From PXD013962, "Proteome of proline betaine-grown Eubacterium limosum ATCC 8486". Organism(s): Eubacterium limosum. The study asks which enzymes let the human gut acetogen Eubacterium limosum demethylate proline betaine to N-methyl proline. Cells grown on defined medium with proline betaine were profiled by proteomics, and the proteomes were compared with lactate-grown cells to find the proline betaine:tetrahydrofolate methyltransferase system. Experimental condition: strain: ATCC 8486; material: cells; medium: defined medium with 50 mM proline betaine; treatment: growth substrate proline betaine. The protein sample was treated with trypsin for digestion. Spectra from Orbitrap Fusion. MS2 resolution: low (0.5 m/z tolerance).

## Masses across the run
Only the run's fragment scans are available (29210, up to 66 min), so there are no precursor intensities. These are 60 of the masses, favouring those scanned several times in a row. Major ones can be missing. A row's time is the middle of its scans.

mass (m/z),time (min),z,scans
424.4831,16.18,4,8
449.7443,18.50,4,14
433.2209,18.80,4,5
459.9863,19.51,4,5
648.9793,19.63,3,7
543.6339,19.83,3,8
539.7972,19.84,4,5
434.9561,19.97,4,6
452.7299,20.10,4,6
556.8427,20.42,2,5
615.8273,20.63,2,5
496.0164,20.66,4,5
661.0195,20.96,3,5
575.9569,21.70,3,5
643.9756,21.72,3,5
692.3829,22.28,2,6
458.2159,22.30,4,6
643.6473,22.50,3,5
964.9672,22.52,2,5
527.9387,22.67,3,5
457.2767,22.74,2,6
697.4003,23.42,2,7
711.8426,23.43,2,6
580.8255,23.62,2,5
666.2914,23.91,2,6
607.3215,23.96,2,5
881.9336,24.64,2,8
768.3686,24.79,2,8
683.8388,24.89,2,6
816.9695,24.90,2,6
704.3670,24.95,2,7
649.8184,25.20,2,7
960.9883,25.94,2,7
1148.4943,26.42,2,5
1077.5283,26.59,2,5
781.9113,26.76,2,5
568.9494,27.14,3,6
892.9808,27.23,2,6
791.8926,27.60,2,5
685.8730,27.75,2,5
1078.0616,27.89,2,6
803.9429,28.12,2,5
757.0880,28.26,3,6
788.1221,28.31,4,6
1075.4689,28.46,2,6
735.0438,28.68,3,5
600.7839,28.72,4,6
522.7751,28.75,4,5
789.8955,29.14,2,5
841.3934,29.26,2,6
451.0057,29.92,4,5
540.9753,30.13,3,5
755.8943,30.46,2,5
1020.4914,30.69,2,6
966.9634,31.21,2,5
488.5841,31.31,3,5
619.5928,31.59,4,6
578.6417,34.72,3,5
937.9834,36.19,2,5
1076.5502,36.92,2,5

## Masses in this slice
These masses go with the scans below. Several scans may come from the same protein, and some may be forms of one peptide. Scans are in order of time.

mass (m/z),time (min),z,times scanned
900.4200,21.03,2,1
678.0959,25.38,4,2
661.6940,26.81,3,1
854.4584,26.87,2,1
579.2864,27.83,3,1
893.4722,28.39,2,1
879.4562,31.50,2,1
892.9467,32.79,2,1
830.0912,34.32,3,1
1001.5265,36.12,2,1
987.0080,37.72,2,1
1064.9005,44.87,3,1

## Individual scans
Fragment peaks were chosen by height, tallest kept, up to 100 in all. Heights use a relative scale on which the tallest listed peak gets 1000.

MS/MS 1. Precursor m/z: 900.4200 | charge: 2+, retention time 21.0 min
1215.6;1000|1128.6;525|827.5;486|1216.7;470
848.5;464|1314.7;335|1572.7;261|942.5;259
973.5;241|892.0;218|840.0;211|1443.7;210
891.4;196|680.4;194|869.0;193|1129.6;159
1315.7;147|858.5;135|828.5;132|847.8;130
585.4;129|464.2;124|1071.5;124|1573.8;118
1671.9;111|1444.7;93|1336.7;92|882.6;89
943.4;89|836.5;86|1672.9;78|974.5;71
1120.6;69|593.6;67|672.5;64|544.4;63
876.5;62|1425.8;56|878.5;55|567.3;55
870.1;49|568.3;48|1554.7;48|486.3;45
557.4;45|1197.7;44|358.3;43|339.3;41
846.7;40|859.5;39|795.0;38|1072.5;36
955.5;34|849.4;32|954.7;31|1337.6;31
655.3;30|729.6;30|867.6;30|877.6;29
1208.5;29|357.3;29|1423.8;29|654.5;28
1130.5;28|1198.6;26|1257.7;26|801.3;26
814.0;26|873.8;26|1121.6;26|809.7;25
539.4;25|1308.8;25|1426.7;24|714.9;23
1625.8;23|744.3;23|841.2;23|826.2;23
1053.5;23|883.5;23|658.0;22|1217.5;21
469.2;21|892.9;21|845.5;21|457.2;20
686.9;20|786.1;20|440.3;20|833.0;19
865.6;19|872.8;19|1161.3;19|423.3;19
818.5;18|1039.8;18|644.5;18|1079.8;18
Top hit: KVEEVSGEDFSESTTR, probability 0.99
Ion assignments: 1215.6 -> y11; 1128.6 -> y10; 827.5 -> y7; 1216.7 -> y11 isotope; 1314.7 -> y12; 1572.7 -> y14; 942.5 -> y8; 973.5 -> b9; 1443.7 -> y13; 891.4 -> parent-H2O^2; 680.4 -> y6; 1129.6 -> y10 isotope; 1315.7 -> y12 isotope; 858.5 -> b8; 828.5 -> y7 isotope; 585.4 -> b5; 464.2 -> y4; 1071.5 -> y9; 1573.8 -> y14 isotope; 1671.9 -> y15; 1444.7 -> y13 isotope; 1336.7 -> b12; 943.4 -> y8 isotope; 836.5 -> y15^2; 1672.9 -> y15 isotope; 974.5 -> b9 isotope; 1120.6 -> b10; 672.5 -> b6; 1425.8 -> y13-H2O; 567.3 -> b5-H2O; 1554.7 -> y14-H2O; 486.3 -> b4; 557.4 -> a5; 1197.7 -> y11-H2O; 339.3 -> b3-H2O; 859.5 -> b8 isotope; 1072.5 -> y9 isotope; 955.5 -> b9-H2O; 1337.6 -> b12 isotope; 655.3 -> b6-NH3; 357.3 -> b3; 1423.8 -> b13; 654.5 -> b6-H2O; 1121.6 -> b10 isotope; 1625.8 -> b15; 1053.5 -> y9-H2O; 658.0 -> y12^2; 469.2 -> b4-NH3

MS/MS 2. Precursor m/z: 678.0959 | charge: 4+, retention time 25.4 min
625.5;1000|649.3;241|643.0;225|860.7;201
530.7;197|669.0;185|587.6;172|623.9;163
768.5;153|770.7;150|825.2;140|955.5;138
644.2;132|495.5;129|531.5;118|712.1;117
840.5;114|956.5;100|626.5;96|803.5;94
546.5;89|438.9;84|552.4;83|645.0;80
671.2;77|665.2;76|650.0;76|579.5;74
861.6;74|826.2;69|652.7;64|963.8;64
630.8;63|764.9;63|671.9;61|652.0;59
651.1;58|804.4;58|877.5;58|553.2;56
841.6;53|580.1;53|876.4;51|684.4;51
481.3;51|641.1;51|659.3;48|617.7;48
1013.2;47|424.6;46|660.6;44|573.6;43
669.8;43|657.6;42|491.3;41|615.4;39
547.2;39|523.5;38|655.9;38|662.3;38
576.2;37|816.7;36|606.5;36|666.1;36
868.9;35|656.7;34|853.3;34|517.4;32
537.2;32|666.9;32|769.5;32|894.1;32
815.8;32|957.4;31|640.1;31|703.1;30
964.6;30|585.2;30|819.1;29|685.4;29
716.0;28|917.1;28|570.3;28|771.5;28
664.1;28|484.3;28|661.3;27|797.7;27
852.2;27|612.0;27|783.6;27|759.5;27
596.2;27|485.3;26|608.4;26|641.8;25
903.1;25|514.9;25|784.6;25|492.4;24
Top hit: DGQVHMAHLAIIGSHSVN(+0.98)GVAELHSK via the M+1 peak, probability 0.90
Ion assignments: 643.0 -> b19^3; 860.7 -> y17^2; 530.7 -> b10^2; 587.6 -> b11^2; 623.9 -> b18^3; 768.5 -> y15^2; 770.7 -> y22^3; 825.2 -> y16^2; 955.5 -> y9; 495.5 -> b9^2; 712.1 -> y14^2; 840.5 -> y8; 956.5 -> y9 isotope; 803.5 -> y23^3; 438.9 -> b8^2; 552.4 -> b16^3; 841.6 -> y8 isotope; 876.4 -> b8; 684.4 -> y6; 537.2 -> b5; 685.4 -> y6 isotope; 484.3 -> y4

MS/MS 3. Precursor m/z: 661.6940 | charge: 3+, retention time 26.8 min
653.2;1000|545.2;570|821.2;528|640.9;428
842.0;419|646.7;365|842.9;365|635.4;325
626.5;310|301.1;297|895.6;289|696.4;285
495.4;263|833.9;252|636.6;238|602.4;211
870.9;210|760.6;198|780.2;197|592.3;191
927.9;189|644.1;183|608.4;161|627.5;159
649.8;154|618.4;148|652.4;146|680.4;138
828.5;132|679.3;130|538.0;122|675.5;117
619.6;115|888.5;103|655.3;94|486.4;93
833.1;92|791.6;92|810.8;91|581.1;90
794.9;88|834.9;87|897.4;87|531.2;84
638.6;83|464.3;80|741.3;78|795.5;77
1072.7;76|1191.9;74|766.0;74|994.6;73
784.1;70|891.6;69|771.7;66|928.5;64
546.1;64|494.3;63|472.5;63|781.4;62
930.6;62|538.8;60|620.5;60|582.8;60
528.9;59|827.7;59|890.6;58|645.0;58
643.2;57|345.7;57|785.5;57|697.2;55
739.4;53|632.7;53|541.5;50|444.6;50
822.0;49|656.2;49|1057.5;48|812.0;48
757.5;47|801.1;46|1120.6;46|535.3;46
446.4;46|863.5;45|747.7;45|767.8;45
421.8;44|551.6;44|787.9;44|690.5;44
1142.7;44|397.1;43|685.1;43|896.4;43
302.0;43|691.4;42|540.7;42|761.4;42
Top hit: FKRPVITFVDTSGAYPGK, probability 0.99
Ion assignments: 653.2 -> b11^2; 545.2 -> b9^2; 842.0 -> b15^2; 301.1 -> y3; 895.6 -> y9; 696.4 -> b12^2; 495.4 -> b8^2; 602.4 -> b10^2; 760.6 -> b14^2; 780.2 -> y8; 592.3 -> y6; 644.1 -> b11-H2O^2; 679.3 -> y7; 833.1 -> b15-H2O^2; 464.3 -> y4; 741.3 -> b6; 781.4 -> y8 isotope; 890.6 -> b16^2; 535.3 -> y5; 896.4 -> y9 isotope

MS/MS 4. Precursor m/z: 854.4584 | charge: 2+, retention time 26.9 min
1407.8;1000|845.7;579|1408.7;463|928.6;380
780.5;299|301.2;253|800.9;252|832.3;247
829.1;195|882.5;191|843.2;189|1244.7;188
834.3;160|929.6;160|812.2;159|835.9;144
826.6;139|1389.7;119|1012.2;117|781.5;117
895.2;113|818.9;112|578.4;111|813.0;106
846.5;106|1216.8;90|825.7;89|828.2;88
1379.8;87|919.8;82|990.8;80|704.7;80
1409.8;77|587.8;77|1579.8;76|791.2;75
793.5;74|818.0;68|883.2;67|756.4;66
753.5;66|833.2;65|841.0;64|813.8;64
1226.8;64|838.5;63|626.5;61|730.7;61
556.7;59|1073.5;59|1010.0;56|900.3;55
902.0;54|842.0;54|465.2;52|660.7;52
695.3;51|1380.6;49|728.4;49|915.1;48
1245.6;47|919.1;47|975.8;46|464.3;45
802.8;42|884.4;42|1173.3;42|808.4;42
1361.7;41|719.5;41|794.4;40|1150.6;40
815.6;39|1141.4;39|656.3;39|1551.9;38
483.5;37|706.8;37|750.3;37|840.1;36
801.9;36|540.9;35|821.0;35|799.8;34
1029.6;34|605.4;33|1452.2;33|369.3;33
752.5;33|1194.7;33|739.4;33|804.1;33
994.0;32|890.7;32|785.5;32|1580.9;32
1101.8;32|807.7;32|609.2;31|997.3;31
Relative to scan 3, the neutral mass is about 275.16 Da lighter. The peaks in common include scan 3's y3, y4 and y8.
Top hit: RPVITFVDTSGAYPGK, probability 0.99
Ion assignments: 1407.8 -> b13; 845.7 -> parent-H2O^2; 1408.7 -> b13 isotope; 928.6 -> b8; 780.5 -> y8; 301.2 -> y3; 1244.7 -> b12; 929.6 -> b8 isotope; 1389.7 -> b13-H2O; 781.5 -> y8 isotope; 1379.8 -> a13; 1245.6 -> b12 isotope; 464.3 -> y4; 1551.9 -> y15; 1029.6 -> b9; 785.5 -> a7

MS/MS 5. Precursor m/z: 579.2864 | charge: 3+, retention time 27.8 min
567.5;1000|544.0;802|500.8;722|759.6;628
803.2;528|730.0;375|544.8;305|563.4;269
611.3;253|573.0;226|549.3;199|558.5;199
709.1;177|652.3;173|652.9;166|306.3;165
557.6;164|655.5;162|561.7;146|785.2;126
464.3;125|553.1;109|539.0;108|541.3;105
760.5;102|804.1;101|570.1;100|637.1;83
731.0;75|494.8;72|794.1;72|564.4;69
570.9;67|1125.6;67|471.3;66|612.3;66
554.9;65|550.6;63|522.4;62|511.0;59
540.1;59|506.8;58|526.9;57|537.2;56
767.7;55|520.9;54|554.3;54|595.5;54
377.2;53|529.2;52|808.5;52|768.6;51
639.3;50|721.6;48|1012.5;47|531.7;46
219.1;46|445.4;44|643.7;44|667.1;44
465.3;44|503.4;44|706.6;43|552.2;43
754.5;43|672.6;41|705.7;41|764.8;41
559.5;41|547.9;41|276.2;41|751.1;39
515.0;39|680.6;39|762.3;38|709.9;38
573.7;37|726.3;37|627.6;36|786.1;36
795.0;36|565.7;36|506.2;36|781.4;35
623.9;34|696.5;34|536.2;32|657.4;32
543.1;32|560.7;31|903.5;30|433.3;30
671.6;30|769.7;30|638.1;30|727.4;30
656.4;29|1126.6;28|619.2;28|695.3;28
Top hit: MSTINIAHSGIFSSDR, probability 0.99
Ion assignments: 759.6 -> y14^2; 803.2 -> y15^2; 563.4 -> b11^2; 611.3 -> y5; 709.1 -> y13^2; 652.3 -> y12^2; 306.3 -> y5^2; 464.3 -> y4; 539.0 -> y10^2; 637.1 -> b12^2; 1125.6 -> b11; 612.3 -> y5 isotope; 377.2 -> y3; 1012.5 -> b10; 219.1 -> b2; 465.3 -> y4 isotope; 433.3 -> b4; 1126.6 -> b11 isotope

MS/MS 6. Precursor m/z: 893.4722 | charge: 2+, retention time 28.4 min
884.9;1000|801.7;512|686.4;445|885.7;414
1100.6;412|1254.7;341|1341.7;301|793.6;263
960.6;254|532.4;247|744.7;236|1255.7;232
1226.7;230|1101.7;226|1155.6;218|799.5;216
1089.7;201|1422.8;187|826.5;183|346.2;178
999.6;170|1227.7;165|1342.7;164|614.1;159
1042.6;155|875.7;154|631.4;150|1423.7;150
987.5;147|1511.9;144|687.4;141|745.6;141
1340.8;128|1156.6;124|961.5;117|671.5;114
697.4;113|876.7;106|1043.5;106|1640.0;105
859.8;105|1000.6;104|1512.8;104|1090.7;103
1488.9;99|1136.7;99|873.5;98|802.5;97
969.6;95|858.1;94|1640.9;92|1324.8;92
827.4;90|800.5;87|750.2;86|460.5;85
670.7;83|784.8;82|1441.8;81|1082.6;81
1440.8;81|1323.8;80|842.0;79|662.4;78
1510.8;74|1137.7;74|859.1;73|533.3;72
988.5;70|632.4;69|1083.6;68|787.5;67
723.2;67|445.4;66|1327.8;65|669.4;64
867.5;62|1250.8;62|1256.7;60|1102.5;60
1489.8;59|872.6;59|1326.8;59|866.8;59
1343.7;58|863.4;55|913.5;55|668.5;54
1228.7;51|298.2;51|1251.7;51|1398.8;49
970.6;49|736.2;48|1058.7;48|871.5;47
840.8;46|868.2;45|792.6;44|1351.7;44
Top hit: SISFTNHTVLPEALEK, probability 0.99
Ion assignments: 884.9 -> parent-H2O^2; 686.4 -> y6; 1100.6 -> b10; 793.6 -> y14^2; 1101.7 -> b10 isotope; 799.5 -> y7; 999.6 -> y9; 987.5 -> b9; 687.4 -> y6 isotope; 1640.0 -> b15; 1000.6 -> y9 isotope; 1136.7 -> y10; 969.6 -> b9-H2O; 1640.9 -> b15 isotope; 800.5 -> y7 isotope; 750.2 -> y13^2; 460.5 -> y4; 1082.6 -> b10-H2O; 1510.8 -> b14; 1137.7 -> y10 isotope; 988.5 -> b9 isotope; 787.5 -> b7; 669.4 -> y6-NH3; 1250.8 -> y11; 1326.8 -> b12; 668.5 -> y6-H2O; 1251.7 -> y11 isotope; 871.5 -> b8-NH3; 1351.7 -> y12

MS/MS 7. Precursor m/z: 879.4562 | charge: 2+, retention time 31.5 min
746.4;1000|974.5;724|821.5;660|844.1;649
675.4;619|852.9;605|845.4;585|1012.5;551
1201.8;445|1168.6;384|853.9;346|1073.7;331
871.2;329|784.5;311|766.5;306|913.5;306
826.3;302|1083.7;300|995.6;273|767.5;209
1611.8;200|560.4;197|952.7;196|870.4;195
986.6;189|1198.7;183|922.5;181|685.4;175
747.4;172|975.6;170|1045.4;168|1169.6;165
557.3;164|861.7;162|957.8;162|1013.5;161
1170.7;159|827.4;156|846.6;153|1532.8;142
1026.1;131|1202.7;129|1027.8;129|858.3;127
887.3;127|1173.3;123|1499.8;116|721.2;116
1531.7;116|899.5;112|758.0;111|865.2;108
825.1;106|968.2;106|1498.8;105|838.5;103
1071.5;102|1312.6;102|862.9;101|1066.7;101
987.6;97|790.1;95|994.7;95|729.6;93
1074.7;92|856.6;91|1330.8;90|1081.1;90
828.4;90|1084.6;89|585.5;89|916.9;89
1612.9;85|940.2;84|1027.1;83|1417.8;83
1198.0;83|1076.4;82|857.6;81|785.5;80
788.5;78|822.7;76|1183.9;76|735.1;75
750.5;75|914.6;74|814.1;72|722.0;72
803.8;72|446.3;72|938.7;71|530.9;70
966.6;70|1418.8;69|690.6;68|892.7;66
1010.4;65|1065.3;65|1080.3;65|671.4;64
Top hit: IINSEQVEVADNWLK, probability 0.99
Ion assignments: 746.4 -> y6; 974.5 -> y8; 675.4 -> y5; 1012.5 -> b9; 1201.8 -> y10; 1073.7 -> y9; 784.5 -> b7; 766.5 -> y13^2 or b7-H2O; 913.5 -> b8; 1083.7 -> b10; 995.6 -> b9-NH3; 1611.8 -> b14; 560.4 -> y4; 870.4 -> parent-H2O^2; 1198.7 -> b11; 685.4 -> b6; 747.4 -> y6 isotope; 975.6 -> y8 isotope; 557.3 -> b5; 1013.5 -> b9 isotope; 1202.7 -> y10 isotope; 1499.8 -> b13 isotope; 1531.7 -> y13; 1498.8 -> b13; 1312.6 -> b12; 1066.7 -> b10-NH3; 1074.7 -> y9 isotope; 1330.8 -> y11; 1084.6 -> b10 isotope; 1612.9 -> b14 isotope; 1417.8 -> y12; 785.5 -> b7 isotope; 914.6 -> b8 isotope; 814.1 -> y14-H2O^2; 446.3 -> y3; 1418.8 -> y12 isotope

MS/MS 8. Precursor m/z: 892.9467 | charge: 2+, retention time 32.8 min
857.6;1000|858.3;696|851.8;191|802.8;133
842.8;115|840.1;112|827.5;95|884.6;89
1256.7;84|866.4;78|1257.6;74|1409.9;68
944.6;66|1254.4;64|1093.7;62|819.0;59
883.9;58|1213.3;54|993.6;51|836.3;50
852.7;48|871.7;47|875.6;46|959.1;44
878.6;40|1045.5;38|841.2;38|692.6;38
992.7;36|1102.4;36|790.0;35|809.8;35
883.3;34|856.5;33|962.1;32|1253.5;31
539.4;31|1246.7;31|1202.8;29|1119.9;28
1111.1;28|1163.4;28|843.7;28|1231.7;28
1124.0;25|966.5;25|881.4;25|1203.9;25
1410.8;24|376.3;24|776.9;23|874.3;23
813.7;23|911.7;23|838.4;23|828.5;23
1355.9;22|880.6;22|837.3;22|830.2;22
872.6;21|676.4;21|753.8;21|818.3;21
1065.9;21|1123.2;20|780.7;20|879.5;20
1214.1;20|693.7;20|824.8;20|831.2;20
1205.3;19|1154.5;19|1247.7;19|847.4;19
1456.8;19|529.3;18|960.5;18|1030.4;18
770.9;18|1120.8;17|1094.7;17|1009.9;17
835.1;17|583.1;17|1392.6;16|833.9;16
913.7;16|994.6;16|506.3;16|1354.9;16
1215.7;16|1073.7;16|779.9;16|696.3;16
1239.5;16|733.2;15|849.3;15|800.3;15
Top hit: ITNSLYTNTTHYPFL, probability 0.90
Ion assignments: 827.5 -> b14^2 or y14-H2O^2; 1256.7 -> y10; 1257.6 -> y10 isotope; 1409.9 -> b12; 1093.7 -> y9; 878.6 -> y7; 692.6 -> b6; 992.7 -> y8; 539.4 -> y4; 1246.7 -> b11; 1410.8 -> b12 isotope; 376.3 -> y3; 676.4 -> y5; 879.5 -> y7 isotope; 693.7 -> b6 isotope; 1247.7 -> b11 isotope; 1094.7 -> y9 isotope

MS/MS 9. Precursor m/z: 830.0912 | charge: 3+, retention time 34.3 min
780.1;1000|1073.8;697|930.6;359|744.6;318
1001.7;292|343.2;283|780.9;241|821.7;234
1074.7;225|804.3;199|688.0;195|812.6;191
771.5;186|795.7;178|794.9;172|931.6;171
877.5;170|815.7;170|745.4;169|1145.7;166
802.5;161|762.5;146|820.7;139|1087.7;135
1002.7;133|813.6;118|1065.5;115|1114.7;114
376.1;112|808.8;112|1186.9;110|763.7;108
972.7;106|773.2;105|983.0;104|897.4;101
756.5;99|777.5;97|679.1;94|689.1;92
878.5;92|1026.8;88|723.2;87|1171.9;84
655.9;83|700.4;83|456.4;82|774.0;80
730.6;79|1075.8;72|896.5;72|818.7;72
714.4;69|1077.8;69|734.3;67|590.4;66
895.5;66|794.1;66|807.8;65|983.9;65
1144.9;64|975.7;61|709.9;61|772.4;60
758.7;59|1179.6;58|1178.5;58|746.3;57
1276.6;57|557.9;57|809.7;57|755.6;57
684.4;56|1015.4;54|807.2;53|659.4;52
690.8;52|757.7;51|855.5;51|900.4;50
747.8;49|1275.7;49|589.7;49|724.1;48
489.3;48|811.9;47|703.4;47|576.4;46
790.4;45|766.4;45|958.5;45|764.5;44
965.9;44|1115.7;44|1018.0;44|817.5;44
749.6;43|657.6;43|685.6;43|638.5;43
Top hit: MQFIHENYDPVLAVPYDIPVK, probability 0.99
Ion assignments: 780.1 -> b13^2; 1073.8 -> b18^2; 930.6 -> y8; 744.6 -> b12^2; 1001.7 -> y9; 343.2 -> y3; 688.0 -> b11^2; 794.9 -> y14^2; 931.6 -> y8 isotope; 1002.7 -> y9 isotope; 1114.7 -> y10; 1171.9 -> b20^2; 655.9 -> y12^2; 456.4 -> y4; 734.3 -> y6; 1178.5 -> b9; 557.9 -> y10^2; 900.4 -> b7; 1275.7 -> b10; 1115.7 -> y10 isotope; 638.5 -> b10^2

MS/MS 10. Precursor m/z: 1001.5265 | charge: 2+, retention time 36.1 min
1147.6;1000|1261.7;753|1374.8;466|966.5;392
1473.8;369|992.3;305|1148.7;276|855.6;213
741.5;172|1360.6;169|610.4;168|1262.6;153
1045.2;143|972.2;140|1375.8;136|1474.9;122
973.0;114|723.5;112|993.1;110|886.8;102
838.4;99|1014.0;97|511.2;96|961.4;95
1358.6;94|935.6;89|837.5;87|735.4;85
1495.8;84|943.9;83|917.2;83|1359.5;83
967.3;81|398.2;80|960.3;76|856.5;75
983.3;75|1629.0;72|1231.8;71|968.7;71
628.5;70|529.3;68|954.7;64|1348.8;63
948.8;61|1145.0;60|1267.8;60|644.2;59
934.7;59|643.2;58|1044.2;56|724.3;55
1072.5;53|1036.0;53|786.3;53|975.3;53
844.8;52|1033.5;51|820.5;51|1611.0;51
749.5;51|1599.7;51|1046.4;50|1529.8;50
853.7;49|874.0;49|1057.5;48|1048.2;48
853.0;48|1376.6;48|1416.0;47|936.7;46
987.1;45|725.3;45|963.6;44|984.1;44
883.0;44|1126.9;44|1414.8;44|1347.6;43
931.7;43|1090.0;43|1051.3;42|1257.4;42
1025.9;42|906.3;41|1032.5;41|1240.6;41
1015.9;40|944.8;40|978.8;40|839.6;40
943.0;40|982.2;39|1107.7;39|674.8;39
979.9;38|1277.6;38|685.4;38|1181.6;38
Top hit: ETQGIVLNPDSIFDVQVK, probability 0.99
Ion assignments: 1147.6 -> y10; 1261.7 -> y11; 1374.8 -> y12; 1473.8 -> y13; 992.3 -> parent-H2O^2; 1148.7 -> y10 isotope; 855.6 -> b8; 741.5 -> b7; 610.4 -> b6-H2O; 1262.6 -> y11 isotope; 1375.8 -> y12 isotope; 1474.9 -> y13 isotope; 723.5 -> b7-H2O; 886.8 -> y16^2; 838.4 -> b8-NH3; 511.2 -> b5-H2O; 935.6 -> y8; 837.5 -> b8-H2O; 735.4 -> y6; 398.2 -> b4-H2O; 856.5 -> b8 isotope; 1629.0 -> b15; 628.5 -> b6; 529.3 -> b5; 1267.8 -> b12; 724.3 -> b7-H2O isotope; 1529.8 -> b14; 936.7 -> y8 isotope; 1414.8 -> b13; 839.6 -> b8-NH3 isotope

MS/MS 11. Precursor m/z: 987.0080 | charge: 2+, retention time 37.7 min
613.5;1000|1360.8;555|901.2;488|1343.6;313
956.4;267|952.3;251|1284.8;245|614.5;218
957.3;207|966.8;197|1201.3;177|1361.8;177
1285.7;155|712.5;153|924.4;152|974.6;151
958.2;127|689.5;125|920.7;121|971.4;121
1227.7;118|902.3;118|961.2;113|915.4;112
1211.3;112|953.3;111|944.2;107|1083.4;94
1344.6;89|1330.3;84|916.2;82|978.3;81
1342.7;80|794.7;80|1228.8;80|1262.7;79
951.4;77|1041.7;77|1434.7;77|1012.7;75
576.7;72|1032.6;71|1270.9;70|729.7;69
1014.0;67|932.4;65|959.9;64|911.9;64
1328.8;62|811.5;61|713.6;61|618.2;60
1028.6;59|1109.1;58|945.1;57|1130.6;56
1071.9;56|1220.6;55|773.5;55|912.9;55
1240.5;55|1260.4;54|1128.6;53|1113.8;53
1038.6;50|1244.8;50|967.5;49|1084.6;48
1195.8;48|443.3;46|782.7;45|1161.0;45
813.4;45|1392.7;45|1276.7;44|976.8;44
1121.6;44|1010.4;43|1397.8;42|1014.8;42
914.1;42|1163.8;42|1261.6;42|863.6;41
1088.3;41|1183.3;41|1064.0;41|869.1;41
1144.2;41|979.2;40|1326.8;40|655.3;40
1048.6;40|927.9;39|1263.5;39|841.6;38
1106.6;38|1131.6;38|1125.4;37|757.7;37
Top hit: AYINNLGWDDVVPEVLR, probability 0.99
Ion assignments: 613.5 -> y5; 1360.8 -> b12; 1343.6 -> b12-NH3; 1284.8 -> y11; 614.5 -> y5 isotope; 1361.8 -> b12 isotope; 1285.7 -> y11 isotope; 712.5 -> y6; 689.5 -> b6; 1227.7 -> y10; 1344.6 -> b12-NH3 isotope; 978.3 -> parent-H2O^2; 1342.7 -> b12-H2O; 1228.8 -> y10 isotope; 1041.7 -> y9; 713.6 -> y6 isotope; 1397.8 -> y12

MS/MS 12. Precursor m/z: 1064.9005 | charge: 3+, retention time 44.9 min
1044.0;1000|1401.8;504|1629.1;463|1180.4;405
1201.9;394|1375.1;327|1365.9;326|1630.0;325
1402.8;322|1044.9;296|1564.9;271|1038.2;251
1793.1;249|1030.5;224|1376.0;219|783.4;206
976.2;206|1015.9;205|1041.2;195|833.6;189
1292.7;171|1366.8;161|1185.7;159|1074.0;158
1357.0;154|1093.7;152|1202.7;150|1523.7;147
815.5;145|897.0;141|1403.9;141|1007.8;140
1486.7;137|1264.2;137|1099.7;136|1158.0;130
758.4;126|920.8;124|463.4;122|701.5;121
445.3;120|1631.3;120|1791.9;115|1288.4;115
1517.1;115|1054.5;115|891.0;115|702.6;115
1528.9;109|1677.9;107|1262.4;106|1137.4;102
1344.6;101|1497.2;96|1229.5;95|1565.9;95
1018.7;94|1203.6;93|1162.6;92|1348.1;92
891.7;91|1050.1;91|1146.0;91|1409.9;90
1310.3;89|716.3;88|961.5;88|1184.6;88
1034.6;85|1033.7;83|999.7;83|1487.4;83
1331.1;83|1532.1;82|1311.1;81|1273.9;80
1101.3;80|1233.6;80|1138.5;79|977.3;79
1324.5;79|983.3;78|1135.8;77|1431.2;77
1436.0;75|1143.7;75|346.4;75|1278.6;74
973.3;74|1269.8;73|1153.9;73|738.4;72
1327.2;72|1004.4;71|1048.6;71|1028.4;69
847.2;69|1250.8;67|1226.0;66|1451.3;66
Top hit: VVFVPNFNVSVAEIIYPAAEISEQISTAGK, probability 0.50; VVFVPNFNVSVAELIYPAAEISEQISTAGK, probability 0.50
These differ only by I and L, which have the same mass.
Ion assignments, taking the likeliest candidate: 1401.8 -> y14; 1629.1 -> b15; 1180.4 -> b22^2; 1375.1 -> y26^2; 1365.9 -> b25^2; 1630.0 -> b15 isotope; 1564.9 -> y15; 833.6 -> y8; 1185.7 -> b11-NH3; 1357.0 -> b25-H2O^2; 463.4 -> y5; 701.5 -> y14^2; 445.3 -> b4 or y5-H2O; 1791.9 -> b16; 1677.9 -> y16; 1137.4 -> b21^2; 1565.9 -> y15 isotope; 1162.6 -> y11; 1033.7 -> y10; 1273.9 -> b12; 1233.6 -> y12; 346.4 -> b3

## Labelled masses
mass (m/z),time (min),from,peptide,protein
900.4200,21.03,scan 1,KVEEVSGEDFSESTTR,"Alpha-1,4 glucan phosphorylase (A0AAC9QVH0)"
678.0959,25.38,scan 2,DGQVHMAHLAIIGSHSVN(+0.98)GVAELHSK via the M+1 peak,"Alpha-1,4 glucan phosphorylase (A0AAC9QVH0)"
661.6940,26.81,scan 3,FKRPVITFVDTSGAYPGK,accA
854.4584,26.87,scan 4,RPVITFVDTSGAYPGK,accA
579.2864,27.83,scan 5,MSTINIAHSGIFSSDR,"Alpha-1,4 glucan phosphorylase (A0AAC9QVH0)"
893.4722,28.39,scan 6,SISFTNHTVLPEALEK,"Alpha-1,4 glucan phosphorylase (A0AAC9QVH0)"
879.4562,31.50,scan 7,IINSEQVEVADNWLK,"a variant or close relative of Alpha-1,4 glucan phosphorylase (A0AAC9QVH0)"
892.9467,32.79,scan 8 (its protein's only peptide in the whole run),ITNSLYTNTTHYPFL,DUF4190 domain-containing protein (A0AAC9W2Y8) (rests on one peptide)
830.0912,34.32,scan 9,MQFIHENYDPVLAVPYDIPVK,"Alpha-1,4 glucan phosphorylase (A0AAC9QVH0)"
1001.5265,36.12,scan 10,ETQGIVLNPDSIFDVQVK,"Alpha-1,4 glucan phosphorylase (A0AAC9QVH0)"
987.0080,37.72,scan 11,AYINNLGWDDVVPEVLR,"a variant or close relative of Alpha-1,4 glucan phosphorylase (A0AAC9QVH0)"
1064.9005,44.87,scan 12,VVFVPNFNVSVAEIIYPAAEISEQISTAGK (I or L uncertain),"Alpha-1,4 glucan phosphorylase (A0AAC9QVH0)"

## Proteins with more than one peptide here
- Scans 1, 2, 5, 6, 7, 9, 10, 11 and 12: 9 peptides of Alpha-1,4 glucan phosphorylase (B2M23_13420, A0AAC9QVH0) or of its close relatives.
- Scans 3 and 4: 2 peptides of Acetyl-coenzyme A carboxylase carboxyl transferase subunit alpha (accA, A0ABT5UJ74). These scans cover residues 103-120 of its 268 residues.